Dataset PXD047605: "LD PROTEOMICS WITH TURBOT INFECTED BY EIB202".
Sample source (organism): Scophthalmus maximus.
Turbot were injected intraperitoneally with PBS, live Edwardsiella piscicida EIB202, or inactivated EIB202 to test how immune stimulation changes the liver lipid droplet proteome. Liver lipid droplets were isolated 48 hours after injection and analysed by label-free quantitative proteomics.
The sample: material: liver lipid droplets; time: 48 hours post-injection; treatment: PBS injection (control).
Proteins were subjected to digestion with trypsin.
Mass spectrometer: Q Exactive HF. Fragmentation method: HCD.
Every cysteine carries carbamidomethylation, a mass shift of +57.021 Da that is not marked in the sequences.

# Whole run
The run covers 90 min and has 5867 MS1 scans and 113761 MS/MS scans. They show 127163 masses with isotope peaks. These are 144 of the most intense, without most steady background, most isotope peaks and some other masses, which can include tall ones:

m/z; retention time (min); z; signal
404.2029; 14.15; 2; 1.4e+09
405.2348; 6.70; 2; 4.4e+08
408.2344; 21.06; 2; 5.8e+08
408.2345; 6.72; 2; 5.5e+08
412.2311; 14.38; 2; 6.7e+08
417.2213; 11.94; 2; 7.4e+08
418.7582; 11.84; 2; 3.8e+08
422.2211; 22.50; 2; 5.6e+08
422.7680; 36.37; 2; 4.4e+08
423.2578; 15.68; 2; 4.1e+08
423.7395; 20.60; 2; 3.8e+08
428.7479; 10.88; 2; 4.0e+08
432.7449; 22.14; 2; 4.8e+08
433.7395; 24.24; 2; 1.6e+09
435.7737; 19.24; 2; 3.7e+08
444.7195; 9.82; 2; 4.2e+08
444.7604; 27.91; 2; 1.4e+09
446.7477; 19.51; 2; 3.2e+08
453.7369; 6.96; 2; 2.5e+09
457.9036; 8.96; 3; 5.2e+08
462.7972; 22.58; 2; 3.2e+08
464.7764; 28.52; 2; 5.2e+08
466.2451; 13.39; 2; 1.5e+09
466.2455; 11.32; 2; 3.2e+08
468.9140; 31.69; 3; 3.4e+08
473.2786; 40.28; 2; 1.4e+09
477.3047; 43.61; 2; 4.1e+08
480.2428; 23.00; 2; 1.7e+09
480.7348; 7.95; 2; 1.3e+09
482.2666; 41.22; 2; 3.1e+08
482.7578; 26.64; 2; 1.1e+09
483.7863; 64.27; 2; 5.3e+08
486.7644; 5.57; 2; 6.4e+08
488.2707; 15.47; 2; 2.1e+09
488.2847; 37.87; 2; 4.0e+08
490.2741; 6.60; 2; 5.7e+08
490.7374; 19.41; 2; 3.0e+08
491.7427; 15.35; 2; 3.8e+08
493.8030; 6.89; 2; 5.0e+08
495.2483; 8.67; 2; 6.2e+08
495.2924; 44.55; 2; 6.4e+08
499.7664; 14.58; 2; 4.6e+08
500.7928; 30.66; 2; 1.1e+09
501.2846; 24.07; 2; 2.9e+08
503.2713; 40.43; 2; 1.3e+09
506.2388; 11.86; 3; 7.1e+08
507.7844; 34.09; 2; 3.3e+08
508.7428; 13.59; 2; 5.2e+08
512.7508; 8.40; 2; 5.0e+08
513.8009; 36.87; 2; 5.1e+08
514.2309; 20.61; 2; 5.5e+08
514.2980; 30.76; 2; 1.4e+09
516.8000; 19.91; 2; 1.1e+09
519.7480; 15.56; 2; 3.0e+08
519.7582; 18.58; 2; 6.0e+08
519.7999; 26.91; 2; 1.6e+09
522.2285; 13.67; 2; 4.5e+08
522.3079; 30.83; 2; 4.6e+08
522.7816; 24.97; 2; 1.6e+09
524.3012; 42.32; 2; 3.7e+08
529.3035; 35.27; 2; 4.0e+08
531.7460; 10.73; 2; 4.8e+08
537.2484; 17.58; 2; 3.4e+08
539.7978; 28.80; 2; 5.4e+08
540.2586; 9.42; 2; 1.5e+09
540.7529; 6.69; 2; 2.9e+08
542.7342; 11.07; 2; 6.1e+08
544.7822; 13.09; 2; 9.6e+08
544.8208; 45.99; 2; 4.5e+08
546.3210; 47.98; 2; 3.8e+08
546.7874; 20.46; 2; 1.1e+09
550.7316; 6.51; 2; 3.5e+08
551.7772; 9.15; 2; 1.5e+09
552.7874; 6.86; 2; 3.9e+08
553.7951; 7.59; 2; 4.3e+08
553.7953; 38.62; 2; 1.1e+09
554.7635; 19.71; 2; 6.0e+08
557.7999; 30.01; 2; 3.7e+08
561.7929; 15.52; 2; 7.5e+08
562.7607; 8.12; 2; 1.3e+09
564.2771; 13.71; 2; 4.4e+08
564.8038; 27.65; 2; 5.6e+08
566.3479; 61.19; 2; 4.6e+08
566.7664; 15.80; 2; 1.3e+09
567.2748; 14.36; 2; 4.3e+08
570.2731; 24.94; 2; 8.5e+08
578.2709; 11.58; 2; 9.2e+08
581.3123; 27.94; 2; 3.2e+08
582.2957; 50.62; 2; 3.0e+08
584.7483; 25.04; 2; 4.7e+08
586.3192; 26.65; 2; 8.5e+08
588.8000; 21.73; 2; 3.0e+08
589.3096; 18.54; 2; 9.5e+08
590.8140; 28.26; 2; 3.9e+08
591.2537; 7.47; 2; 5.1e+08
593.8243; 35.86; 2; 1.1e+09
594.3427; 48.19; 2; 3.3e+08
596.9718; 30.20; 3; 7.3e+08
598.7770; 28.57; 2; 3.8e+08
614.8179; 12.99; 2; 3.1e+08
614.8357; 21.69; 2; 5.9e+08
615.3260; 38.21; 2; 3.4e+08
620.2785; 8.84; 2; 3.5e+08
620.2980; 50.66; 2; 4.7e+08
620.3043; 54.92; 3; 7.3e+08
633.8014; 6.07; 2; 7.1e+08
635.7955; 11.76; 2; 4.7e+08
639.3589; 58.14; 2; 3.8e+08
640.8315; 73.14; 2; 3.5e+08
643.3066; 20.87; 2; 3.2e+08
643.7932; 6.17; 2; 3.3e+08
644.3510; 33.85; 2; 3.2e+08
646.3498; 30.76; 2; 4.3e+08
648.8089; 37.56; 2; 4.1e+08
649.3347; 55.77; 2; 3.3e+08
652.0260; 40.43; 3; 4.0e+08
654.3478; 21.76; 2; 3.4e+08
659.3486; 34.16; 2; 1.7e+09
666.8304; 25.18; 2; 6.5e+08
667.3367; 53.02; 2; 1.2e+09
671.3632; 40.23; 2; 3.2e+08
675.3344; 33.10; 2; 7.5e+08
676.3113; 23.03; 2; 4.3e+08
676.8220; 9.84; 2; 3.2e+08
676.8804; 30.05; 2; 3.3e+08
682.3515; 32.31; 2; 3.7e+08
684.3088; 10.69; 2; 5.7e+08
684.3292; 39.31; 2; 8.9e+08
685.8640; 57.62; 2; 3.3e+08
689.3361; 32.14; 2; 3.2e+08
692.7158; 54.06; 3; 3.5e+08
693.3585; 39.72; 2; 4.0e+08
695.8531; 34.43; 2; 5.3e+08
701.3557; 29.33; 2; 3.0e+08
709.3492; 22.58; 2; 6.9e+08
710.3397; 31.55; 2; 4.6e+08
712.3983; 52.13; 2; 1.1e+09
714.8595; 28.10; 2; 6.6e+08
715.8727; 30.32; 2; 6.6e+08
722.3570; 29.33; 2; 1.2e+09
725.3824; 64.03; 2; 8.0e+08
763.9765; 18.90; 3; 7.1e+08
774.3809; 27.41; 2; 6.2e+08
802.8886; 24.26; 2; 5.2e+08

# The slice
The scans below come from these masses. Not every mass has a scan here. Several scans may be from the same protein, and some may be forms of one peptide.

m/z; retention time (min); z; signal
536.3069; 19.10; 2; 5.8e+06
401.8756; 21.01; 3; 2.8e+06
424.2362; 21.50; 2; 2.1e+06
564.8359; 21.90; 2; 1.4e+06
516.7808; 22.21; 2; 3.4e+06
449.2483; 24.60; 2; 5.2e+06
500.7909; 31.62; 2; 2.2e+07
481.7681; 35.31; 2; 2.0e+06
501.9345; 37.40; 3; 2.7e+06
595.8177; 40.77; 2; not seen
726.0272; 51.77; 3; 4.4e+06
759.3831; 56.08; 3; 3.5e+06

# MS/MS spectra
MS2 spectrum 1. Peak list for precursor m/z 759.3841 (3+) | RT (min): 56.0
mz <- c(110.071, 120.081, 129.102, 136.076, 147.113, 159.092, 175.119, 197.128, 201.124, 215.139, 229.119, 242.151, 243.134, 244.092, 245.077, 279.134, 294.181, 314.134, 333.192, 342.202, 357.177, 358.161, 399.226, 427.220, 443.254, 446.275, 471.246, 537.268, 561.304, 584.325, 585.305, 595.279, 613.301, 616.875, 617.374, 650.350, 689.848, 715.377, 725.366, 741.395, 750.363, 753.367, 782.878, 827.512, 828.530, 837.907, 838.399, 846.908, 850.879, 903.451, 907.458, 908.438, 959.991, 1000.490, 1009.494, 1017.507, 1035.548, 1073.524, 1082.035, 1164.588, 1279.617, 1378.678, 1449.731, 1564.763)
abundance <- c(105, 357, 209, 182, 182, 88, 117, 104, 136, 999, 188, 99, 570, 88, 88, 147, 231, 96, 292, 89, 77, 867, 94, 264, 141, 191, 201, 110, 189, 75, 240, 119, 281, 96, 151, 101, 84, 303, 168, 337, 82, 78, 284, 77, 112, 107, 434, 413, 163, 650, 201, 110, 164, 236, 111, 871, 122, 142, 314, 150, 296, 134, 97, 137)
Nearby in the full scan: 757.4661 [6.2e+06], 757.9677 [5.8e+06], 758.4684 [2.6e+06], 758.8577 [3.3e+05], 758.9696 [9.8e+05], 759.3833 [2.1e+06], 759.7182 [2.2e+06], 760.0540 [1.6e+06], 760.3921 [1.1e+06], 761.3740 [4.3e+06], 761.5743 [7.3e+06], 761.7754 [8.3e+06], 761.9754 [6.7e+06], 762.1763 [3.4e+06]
Ion assignments: 147.11 y1+, 294.18 y2+, 537.27 y4+, 650.35 y5+, 907.46 y7+, 1035.55 y8+, 1164.59 y9+, 1279.62 y10+, 1378.68 y11+, 689.85 y11++, 1449.73 y12+, 725.37 y12++, 1564.76 y13+, 782.88 y13++, 846.91 y14++, 903.45 y15++, 959.99 y16++, 1017.51 y17++, 1082.04 y18++, 243.13 b2+, 358.16 b3+, 471.25 b4+, 584.33 b5+, 129.10 y1-H2O+, 837.91 y14-H2O++, 838.40 y14-NH3++, 1073.52 y18-NH3++, 215.14 a2+, 443.25 a4+, 201.12 internal-DL-CO, 229.12 internal-DL, 242.15 internal-LQ, 244.09 internal-QD, 245.08 internal-ED, 342.20 internal-DLL, 357.18 internal-LQD, 120.08 imm(F)
First choice: LEDLLQDAVDEKEQLNEFK [0.99]
Source protein: Putative plectin-like (SMAX5B_009567, A0A2U9AZA5)

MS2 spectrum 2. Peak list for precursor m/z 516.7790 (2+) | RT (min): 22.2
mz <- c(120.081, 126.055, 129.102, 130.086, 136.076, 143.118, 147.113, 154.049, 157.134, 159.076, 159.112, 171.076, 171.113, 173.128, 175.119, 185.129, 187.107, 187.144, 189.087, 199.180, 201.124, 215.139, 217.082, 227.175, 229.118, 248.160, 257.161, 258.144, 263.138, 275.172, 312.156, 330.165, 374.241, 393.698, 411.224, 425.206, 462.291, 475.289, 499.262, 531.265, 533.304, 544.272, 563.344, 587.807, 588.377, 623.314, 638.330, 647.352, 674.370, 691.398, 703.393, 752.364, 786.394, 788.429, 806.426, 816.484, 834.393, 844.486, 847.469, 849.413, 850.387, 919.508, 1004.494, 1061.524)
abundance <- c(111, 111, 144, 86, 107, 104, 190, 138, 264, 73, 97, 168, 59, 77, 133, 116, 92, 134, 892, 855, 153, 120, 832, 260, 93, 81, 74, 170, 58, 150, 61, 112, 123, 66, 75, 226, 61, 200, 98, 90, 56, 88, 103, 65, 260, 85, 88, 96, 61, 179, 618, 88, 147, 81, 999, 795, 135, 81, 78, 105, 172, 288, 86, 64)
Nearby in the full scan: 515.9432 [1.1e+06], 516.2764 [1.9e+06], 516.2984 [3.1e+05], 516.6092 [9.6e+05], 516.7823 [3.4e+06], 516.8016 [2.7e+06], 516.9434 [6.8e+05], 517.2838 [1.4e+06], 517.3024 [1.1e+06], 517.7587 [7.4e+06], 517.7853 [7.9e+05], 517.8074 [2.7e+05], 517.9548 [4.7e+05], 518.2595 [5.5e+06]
Ion assignments: 147.11 y1+, 275.17 y2+, 374.24 y3+, 475.29 y4+, 588.38 y5+, 703.39 y6+, 816.48 y7+, 217.08 b2+, 330.17 b3+, 129.10 y1-H2O+, 130.09 y1-NH3+, 257.16 y2-H2O+, 258.14 y2-NH3+, 312.16 b3-H2O+, 189.09 a2+
First choice: SELDLTVQK [0.90]
Source protein: Putative plectin-like (SMAX5B_009567, A0A2U9AZA5)
Likely also present: LLDQTTLTK/2 at m/z 516.80, with 227.18 b2+, 248.16 y2+, 462.29 y4+, 563.34 y5+, 691.40 y6+, 806.43 y7+, 919.51 y8+

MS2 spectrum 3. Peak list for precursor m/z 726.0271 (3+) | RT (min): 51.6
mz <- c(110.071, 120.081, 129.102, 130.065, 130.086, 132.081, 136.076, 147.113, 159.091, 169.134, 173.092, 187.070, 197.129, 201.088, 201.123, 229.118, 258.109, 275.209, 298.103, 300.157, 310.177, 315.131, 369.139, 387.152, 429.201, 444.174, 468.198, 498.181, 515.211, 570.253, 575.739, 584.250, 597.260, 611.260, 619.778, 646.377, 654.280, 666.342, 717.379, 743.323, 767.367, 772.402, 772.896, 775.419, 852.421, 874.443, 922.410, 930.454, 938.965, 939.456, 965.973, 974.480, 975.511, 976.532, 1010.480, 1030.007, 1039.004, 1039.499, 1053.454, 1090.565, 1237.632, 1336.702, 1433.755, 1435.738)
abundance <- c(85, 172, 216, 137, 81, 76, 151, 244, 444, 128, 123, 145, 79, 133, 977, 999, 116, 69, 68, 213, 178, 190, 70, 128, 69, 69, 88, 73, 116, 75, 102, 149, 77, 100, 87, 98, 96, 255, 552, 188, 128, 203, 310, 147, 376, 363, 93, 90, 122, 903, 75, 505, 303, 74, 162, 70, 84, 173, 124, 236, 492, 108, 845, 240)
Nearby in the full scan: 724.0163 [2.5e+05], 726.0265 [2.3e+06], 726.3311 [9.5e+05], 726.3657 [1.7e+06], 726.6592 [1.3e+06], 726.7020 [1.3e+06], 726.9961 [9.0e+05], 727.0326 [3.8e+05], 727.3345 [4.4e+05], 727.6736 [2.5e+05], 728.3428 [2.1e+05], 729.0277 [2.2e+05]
Ion assignments: 147.11 y1+, 275.21 y2+, 646.38 y5+, 775.42 y6+, 1090.57 y9+, 1237.63 y10+, 1336.70 y11+, 1433.76 y12+, 717.38 y12++, 874.44 y15++, 938.97 y16++, 974.48 y17++, 1039.00 y18++, 229.12 b2+, 300.16 b3+, 429.20 b4+, 743.32 b7+, 129.10 y1-H2O+, 130.09 y1-NH3+, 772.40 y13-H2O++, 772.90 y13-NH3++, 930.45 y16-NH3++, 965.97 y17-NH3++, 1030.01 y18-H2O++, 922.41 b9-NH3+, 201.12 a2+, 169.13 internal-PV-CO, 173.09 internal-EA-CO, 187.07 internal-EG, 197.13 internal-PV, 201.09 internal-EA, 258.11 internal-EQ, 315.13 internal-GEQ, 387.15 internal-EAEG, 444.17 internal-EGEQ, 120.08 imm(F), 1039.50 y18++ isotope
First choice: VEAEGEQPVFDSLEEELKK [0.99]
Source protein: Putative plectin-like (SMAX5B_009567, A0A2U9AZA5)
Likely also present: WSGHWLGDNNASWDQLYK/3 at m/z 726.33, with 310.18 y2+, 468.20 b4+, 654.28 b5+, 767.37 b6+, 852.42 y6+, 939.46 y7+, 1053.45 b9+

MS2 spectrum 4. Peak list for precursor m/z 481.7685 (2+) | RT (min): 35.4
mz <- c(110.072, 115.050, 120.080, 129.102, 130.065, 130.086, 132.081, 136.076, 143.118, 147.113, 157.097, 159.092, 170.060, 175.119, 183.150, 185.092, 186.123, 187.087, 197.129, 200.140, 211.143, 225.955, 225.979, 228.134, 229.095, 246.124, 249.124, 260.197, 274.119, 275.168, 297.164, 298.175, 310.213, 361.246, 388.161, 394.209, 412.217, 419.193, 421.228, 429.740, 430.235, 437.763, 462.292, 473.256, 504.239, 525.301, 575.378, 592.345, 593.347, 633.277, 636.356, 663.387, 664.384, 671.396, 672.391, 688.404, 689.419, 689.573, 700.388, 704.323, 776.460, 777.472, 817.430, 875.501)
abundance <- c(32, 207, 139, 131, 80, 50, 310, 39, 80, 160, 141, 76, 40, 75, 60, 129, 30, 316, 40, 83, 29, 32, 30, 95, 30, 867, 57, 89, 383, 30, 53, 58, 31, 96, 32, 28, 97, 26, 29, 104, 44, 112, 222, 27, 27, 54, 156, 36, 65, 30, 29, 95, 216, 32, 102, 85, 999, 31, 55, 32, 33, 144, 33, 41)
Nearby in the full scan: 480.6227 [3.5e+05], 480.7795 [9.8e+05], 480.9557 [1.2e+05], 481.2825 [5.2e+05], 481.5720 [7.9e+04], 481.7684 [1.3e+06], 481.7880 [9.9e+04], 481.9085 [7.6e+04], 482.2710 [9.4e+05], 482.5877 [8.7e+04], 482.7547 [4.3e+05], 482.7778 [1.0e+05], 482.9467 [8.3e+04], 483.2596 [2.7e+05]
Ion assignments: 147.11 y1+, 260.20 y2+, 361.25 y3+, 462.29 y4+, 575.38 y5+, 689.42 y6+, 875.50 y7+, 274.12 b2+, 388.16 b3+, 129.10 y1-H2O+, 130.09 y1-NH3+, 672.39 y6-NH3+, 429.74 y7-NH3++, 246.12 a2+, 473.26 precursor-NH3++, 200.14 internal-NI-CO, 228.13 internal-NI, 159.09 imm(W)
First choice: SWNITTLK [0.99]
Source protein: Putative plectin-like (SMAX5B_009567, A0A2U9AZA5)

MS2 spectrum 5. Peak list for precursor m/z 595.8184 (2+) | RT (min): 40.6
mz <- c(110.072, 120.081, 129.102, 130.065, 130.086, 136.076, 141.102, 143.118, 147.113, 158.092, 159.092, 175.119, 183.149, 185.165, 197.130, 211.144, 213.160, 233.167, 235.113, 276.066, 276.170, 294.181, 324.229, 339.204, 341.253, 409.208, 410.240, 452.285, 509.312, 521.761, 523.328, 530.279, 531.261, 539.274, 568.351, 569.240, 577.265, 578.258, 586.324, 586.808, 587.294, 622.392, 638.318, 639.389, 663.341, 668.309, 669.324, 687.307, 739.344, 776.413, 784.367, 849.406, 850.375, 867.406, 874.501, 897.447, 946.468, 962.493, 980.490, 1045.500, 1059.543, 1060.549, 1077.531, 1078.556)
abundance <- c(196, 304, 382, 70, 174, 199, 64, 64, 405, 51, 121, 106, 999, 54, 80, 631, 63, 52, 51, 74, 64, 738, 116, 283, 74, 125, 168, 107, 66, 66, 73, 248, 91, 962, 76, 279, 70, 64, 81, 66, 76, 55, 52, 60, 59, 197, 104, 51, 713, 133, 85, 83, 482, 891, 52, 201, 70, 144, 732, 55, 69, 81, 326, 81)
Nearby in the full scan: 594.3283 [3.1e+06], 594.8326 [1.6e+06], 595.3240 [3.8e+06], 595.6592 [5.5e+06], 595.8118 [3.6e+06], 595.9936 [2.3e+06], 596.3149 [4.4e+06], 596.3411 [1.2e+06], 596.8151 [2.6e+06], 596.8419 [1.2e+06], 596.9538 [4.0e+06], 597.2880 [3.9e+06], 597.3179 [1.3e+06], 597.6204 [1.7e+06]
Ion assignments: 147.11 y1+, 294.18 y2+, 409.21 y3+, 569.24 y4+, 668.31 y5+, 739.34 y6+, 867.41 y7+, 980.49 y8+, 1077.53 y9+, 539.27 y9++, 211.14 b2+, 324.23 b3+, 452.29 b4+, 523.33 b5+, 622.39 b6+, 897.45 b8+, 129.10 y1-H2O+, 130.09 y1-NH3+, 276.17 y2-H2O+, 849.41 y7-H2O+, 850.38 y7-NH3+, 1059.54 y9-H2O+, 183.15 a2+, 586.81 precursor-H2O++, 587.29 precursor-NH3++, 276.07 internal-CD, 339.20 internal-PIQ, 410.24 internal-PIQA, 509.31 internal-PIQAV, 120.08 imm(F), 1060.55 y9-H2O+ isotope
First choice: LPIQAVCDFK [0.99]
Source protein: Putative plectin-like (SMAX5B_009567, A0A2U9AZA5)

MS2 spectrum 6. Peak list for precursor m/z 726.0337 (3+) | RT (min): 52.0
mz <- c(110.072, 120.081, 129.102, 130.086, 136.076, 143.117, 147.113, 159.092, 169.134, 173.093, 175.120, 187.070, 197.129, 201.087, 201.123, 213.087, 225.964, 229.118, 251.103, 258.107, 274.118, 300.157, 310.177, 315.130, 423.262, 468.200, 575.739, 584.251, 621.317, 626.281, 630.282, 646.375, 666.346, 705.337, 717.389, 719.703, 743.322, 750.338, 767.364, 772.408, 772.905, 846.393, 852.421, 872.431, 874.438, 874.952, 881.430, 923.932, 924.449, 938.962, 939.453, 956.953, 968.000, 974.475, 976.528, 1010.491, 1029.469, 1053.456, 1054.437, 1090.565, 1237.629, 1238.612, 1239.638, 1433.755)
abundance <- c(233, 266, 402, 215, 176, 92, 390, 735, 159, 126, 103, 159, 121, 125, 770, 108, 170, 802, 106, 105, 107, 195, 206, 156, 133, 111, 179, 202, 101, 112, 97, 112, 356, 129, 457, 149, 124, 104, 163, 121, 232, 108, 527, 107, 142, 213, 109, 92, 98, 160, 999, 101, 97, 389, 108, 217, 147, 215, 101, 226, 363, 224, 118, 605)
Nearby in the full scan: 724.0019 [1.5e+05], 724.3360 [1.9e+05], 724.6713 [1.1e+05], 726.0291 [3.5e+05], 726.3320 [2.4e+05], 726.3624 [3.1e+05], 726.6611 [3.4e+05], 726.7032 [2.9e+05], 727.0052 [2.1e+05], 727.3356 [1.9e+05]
The same precursor as scan 3 and at about the same time. The peaks in common include that scan's y5+, y9+, y10+, y12+, y12++, y15++, y16++ and y17++.
Ion assignments: 147.11 y1+, 646.38 y5+, 1090.57 y9+, 1237.63 y10+, 1433.76 y12+, 717.39 y12++, 874.44 y15++, 938.96 y16++, 974.48 y17++, 229.12 b2+, 300.16 b3+, 743.32 b7+, 939.45 b9+, 129.10 y1-H2O+, 130.09 y1-NH3+, 772.41 y13-H2O++, 772.91 y13-NH3++, 468.20 b5-H2O+, 201.12 a2+, 169.13 internal-PV-CO, 173.09 internal-EA-CO, 187.07 internal-EG, 197.13 internal-PV, 201.09 internal-EA, 258.11 internal-EQ, 315.13 internal-GEQ, 120.08 imm(F)
First choice: VEAEGEQPVFDSLEEELKK [0.90]
Source protein: Putative plectin-like (SMAX5B_009567, A0A2U9AZA5)
Likely also present: WSGHWLGDNNASWDQLYK/3 at m/z 726.33, with 274.12 b2+, 310.18 y2+, 423.26 y3+, 666.35 y5+, 767.36 b6+, 852.42 y6+, 1010.49 y8+, 1053.46 b9+

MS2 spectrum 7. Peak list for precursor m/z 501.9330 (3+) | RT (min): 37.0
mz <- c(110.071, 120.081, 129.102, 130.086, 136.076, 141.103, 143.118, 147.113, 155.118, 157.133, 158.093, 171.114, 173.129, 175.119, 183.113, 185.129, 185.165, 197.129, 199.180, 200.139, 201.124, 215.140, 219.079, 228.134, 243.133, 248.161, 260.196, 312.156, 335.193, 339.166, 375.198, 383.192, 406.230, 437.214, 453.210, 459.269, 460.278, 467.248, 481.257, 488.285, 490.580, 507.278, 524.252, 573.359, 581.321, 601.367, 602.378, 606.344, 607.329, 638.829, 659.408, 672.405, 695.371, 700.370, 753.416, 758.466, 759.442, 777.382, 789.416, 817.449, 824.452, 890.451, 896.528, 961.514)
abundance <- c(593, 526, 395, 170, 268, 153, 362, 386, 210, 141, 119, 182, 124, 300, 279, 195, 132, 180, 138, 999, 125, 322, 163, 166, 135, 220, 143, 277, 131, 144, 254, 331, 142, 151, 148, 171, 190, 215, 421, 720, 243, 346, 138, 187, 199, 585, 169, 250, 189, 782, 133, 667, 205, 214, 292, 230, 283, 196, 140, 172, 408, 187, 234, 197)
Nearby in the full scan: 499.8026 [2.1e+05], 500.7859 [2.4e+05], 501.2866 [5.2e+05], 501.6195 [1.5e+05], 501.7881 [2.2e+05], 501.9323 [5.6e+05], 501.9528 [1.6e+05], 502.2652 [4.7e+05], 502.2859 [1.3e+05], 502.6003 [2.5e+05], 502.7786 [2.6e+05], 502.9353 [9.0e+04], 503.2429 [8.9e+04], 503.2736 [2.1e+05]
Ion assignments: 147.11 y1+, 248.16 y2+, 335.19 y3+, 406.23 y4+, 507.28 y5+, 606.34 y6+, 753.42 y7+, 824.45 y8+, 961.51 y9+, 481.26 y9++, 581.32 y11++, 638.83 y12++, 695.37 y13++, 228.13 b2+, 129.10 y1-H2O+, 130.09 y1-NH3+, 200.14 a2+, 453.21 internal-DSLH, 110.07 imm(H), 120.08 imm(F)
First choice: NLDSLHAFVTASTK [0.99]
Source protein: Putative plectin-like (SMAX5B_009567, A0A2U9AZA5)
Likely also present: ESLAILAER/2 at m/z 501.29, with 175.12 y1+, 375.20 y3+, 488.29 y4+, 601.37 y5+, 672.41 y6+

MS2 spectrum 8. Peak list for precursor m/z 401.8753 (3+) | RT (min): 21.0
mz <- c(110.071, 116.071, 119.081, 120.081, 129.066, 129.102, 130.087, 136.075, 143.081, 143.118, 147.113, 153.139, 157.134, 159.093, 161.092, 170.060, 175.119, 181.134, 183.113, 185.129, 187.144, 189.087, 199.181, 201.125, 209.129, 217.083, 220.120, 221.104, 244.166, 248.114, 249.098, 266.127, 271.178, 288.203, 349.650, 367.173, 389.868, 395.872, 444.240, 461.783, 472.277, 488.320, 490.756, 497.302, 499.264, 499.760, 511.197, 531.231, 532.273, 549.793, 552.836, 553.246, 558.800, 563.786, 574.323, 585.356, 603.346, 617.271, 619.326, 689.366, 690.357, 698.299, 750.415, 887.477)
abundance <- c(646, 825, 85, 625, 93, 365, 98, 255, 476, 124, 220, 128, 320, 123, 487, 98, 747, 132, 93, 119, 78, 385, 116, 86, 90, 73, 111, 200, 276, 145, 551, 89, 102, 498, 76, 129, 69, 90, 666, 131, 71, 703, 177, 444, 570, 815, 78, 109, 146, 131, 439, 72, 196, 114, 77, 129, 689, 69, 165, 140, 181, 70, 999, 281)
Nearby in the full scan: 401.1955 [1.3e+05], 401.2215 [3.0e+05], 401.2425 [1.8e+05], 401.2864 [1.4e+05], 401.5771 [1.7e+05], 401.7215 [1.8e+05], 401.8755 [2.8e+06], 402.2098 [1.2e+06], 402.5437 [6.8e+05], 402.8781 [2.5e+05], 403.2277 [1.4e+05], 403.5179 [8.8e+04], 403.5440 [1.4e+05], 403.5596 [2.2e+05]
Ion assignments: 175.12 y1+, 288.20 y2+, 488.32 y4+, 603.35 y5+, 750.42 y6+, 887.48 y7+, 444.24 y7++, 189.09 b2+, 271.18 y2-NH3+, 499.26 y8-H2O++, 499.76 y8-NH3++, 549.79 y9-H2O++, 349.65 b6-H2O++, 161.09 a2+, 395.87 precursor-H2O+++, 183.11 internal-SL-H2O, 201.13 internal-SL, 266.13 internal-QH, 367.17 internal-TQH, 110.07 imm(H), 120.08 imm(F)
First choice: STQHFDSLLR [0.99]
Source protein: Putative plectin-like (SMAX5B_009567, A0A2U9AZA5)

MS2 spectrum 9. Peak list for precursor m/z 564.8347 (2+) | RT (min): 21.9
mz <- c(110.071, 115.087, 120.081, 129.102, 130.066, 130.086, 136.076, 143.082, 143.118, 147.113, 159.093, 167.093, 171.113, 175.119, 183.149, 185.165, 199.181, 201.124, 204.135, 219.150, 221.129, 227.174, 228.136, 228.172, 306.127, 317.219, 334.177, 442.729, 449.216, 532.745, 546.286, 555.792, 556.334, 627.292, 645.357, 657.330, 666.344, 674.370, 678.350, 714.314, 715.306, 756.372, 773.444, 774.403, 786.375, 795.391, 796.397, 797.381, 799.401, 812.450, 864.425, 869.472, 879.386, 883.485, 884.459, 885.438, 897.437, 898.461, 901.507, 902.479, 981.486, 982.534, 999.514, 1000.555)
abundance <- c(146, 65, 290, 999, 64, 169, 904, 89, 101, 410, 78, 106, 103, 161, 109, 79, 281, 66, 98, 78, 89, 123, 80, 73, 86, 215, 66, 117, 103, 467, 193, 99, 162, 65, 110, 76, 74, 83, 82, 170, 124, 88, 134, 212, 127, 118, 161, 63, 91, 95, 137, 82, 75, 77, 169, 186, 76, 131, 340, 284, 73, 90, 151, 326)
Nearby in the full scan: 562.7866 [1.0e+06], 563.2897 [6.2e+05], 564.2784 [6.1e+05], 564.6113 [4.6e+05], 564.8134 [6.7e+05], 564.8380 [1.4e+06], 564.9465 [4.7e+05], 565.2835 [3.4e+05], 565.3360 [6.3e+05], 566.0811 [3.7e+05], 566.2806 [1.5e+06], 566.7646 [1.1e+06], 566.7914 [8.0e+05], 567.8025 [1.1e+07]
Ion assignments: 147.11 y1+, 317.22 y3+, 674.37 y6+, 773.44 y7+, 901.51 y8+, 1000.56 y9+, 228.17 b2+, 812.45 b7+, 869.47 b8+, 129.10 y1-H2O+, 130.09 y1-NH3+, 883.49 y8-H2O+, 884.46 y8-NH3+
First choice: KVQVELDGLK [0.99]
Source protein: Putative plectin-like (SMAX5B_009567, A0A2U9AZA5)

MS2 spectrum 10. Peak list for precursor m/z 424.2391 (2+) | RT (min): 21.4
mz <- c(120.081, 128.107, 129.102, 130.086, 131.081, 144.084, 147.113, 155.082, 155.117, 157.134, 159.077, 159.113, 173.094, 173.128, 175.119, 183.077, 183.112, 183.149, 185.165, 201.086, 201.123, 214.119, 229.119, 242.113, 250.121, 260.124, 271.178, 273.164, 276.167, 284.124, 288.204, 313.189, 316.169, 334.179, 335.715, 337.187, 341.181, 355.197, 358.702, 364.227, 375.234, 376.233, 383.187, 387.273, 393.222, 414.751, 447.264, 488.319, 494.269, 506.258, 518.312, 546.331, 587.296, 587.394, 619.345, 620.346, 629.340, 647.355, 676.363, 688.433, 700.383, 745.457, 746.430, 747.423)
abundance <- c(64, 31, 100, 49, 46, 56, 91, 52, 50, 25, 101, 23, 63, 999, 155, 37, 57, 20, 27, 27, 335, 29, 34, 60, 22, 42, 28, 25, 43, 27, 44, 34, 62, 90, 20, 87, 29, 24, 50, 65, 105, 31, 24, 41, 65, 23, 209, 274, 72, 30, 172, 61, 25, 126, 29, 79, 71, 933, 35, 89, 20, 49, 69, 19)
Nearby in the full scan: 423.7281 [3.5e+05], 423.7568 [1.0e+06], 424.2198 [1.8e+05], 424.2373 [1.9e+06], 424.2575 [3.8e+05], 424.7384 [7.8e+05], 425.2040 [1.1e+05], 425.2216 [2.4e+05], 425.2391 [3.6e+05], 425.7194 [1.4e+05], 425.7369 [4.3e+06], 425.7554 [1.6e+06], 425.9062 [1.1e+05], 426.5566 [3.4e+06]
Ion assignments: 175.12 y1+, 288.20 y2+, 387.27 y3+, 518.31 y4+, 647.36 y5+, 746.43 y6+, 201.12 b2+, 271.18 y2-NH3+, 629.34 y5-H2O+, 183.11 b2-H2O+, 173.13 a2+, 229.12 internal-VE
First choice: TVEMVIR [0.99]
Source protein: Putative plectin-like (SMAX5B_009567, A0A2U9AZA5)
Likely also present: TGTVISLR/2 at m/z 423.76, with 159.08 b2+, 260.12 b3+, 375.23 y3+, 488.32 y4+, 688.43 y6+, 745.46 y7+

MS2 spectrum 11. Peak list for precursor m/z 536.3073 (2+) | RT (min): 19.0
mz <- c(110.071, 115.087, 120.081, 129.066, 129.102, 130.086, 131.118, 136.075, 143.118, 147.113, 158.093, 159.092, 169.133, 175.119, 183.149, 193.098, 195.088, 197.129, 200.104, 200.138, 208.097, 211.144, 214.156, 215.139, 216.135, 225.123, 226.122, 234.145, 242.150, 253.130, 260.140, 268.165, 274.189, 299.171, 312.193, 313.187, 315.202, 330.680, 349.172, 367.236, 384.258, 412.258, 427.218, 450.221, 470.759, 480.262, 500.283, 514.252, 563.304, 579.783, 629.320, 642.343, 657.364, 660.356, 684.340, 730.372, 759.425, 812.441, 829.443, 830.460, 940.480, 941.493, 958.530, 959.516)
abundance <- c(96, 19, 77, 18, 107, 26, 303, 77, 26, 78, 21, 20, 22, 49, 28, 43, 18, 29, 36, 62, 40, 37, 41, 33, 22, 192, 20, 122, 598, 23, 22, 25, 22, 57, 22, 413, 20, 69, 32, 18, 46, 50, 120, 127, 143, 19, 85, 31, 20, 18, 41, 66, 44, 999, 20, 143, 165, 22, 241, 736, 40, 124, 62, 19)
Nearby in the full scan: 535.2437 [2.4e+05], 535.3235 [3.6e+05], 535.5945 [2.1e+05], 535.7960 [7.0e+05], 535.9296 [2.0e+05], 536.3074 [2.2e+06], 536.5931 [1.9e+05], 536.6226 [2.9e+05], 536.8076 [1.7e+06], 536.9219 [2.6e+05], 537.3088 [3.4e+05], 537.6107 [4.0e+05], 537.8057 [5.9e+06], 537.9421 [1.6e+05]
Ion assignments: 147.11 y1+, 234.15 y2+, 349.17 y3+, 450.22 y4+, 563.30 y5+, 660.36 y6+, 330.68 y6++, 759.43 y7+, 830.46 y8+, 958.53 y9+, 242.15 b2+, 313.19 b3+, 412.26 b4+, 129.10 y1-H2O+, 130.09 y1-NH3+, 216.14 y2-H2O+, 642.34 y6-H2O+, 941.49 y9-NH3+, 470.76 y9-H2O++, 225.12 b2-NH3+, 214.16 a2+, 384.26 a4+, 169.13 internal-VP-CO, 183.15 internal-PI-CO, 197.13 internal-VP, 200.10 internal-QA, 211.14 internal-PI, 215.14 internal-IT, 268.17 internal-AVP, 299.17 internal-QAV, 312.19 internal-PIT, 427.22 internal-PITD, 514.25 internal-PITDS
First choice: IQAVPITDSK [0.99]
Source protein: Putative plectin-like (SMAX5B_009567, A0A2U9AZA5)

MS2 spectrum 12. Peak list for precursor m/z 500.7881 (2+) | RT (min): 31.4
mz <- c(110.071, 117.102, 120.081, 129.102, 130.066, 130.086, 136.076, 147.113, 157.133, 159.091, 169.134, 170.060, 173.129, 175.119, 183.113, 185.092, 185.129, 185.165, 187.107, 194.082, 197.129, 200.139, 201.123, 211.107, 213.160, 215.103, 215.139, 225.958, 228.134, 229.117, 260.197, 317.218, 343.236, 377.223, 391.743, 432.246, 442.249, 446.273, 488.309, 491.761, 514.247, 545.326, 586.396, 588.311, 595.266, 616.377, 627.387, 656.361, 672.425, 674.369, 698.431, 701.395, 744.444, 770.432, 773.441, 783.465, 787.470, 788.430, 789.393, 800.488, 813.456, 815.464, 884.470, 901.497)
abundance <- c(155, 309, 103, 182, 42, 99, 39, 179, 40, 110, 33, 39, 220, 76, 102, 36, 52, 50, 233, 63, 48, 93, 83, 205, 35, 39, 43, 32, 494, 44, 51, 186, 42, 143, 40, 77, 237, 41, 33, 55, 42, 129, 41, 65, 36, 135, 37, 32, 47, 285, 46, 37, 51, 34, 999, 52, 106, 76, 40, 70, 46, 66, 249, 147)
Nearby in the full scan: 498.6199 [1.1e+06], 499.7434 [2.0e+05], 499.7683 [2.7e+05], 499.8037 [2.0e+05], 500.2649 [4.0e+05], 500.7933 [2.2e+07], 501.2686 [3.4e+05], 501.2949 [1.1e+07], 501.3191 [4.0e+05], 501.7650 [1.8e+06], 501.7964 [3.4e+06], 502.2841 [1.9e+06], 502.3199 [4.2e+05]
Against scan 9, the neutral mass is about 128.09 Da lighter. Recurring here: that scan's y1+, y3+, y6+, y7+ and y8+.
Ion assignments: 147.11 y1+, 260.20 y2+, 317.22 y3+, 432.25 y4+, 545.33 y5+, 674.37 y6+, 773.44 y7+, 901.50 y8+, 228.13 b2+, 129.10 y1-H2O+, 130.09 y1-NH3+, 656.36 y6-H2O+, 884.47 y8-NH3+, 442.25 y8-H2O++, 211.11 b2-NH3+, 200.14 a2+, 201.12 internal-VE-CO, 229.12 internal-VE
First choice: VQVELDGLK [0.99]
Source protein: Putative plectin-like (SMAX5B_009567, A0A2U9AZA5)

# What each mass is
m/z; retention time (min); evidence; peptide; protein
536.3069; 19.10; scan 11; IQAVPITDSK; Putative plectin-like (A0A2U9AZA5)
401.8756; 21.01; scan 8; STQHFDSLLR; Putative plectin-like (A0A2U9AZA5)
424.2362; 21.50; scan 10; TVEMVIR; Putative plectin-like (A0A2U9AZA5)
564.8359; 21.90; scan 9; KVQVELDGLK; Putative plectin-like (A0A2U9AZA5)
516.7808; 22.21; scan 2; SELDLTVQK; Putative plectin-like (A0A2U9AZA5)
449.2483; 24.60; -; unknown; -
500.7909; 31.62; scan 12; VQVELDGLK; Putative plectin-like (A0A2U9AZA5)
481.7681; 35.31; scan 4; SWNITTLK; Putative plectin-like (A0A2U9AZA5)
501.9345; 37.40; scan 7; NLDSLHAFVTASTK; Putative plectin-like (A0A2U9AZA5)
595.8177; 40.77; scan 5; LPIQAVCDFK; Putative plectin-like (A0A2U9AZA5)
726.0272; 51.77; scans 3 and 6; VEAEGEQPVFDSLEEELKK; Putative plectin-like (A0A2U9AZA5)
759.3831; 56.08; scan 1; LEDLLQDAVDEKEQLNEFK; Putative plectin-like (A0A2U9AZA5)

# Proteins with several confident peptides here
- Scans 1, 2, 3, 4, 5, 6, 7, 8, 9, 10, 11 and 12: 11 peptides of Putative plectin-like (SMAX5B_009567, A0A2U9AZA5). These scans cover residues 604-617, 750-768, 797-806, 898-905, 951-960, 1018-1027, 1055-1063, 1080-1086, 1127-1145 and 1223-1232 of its 4507 residues.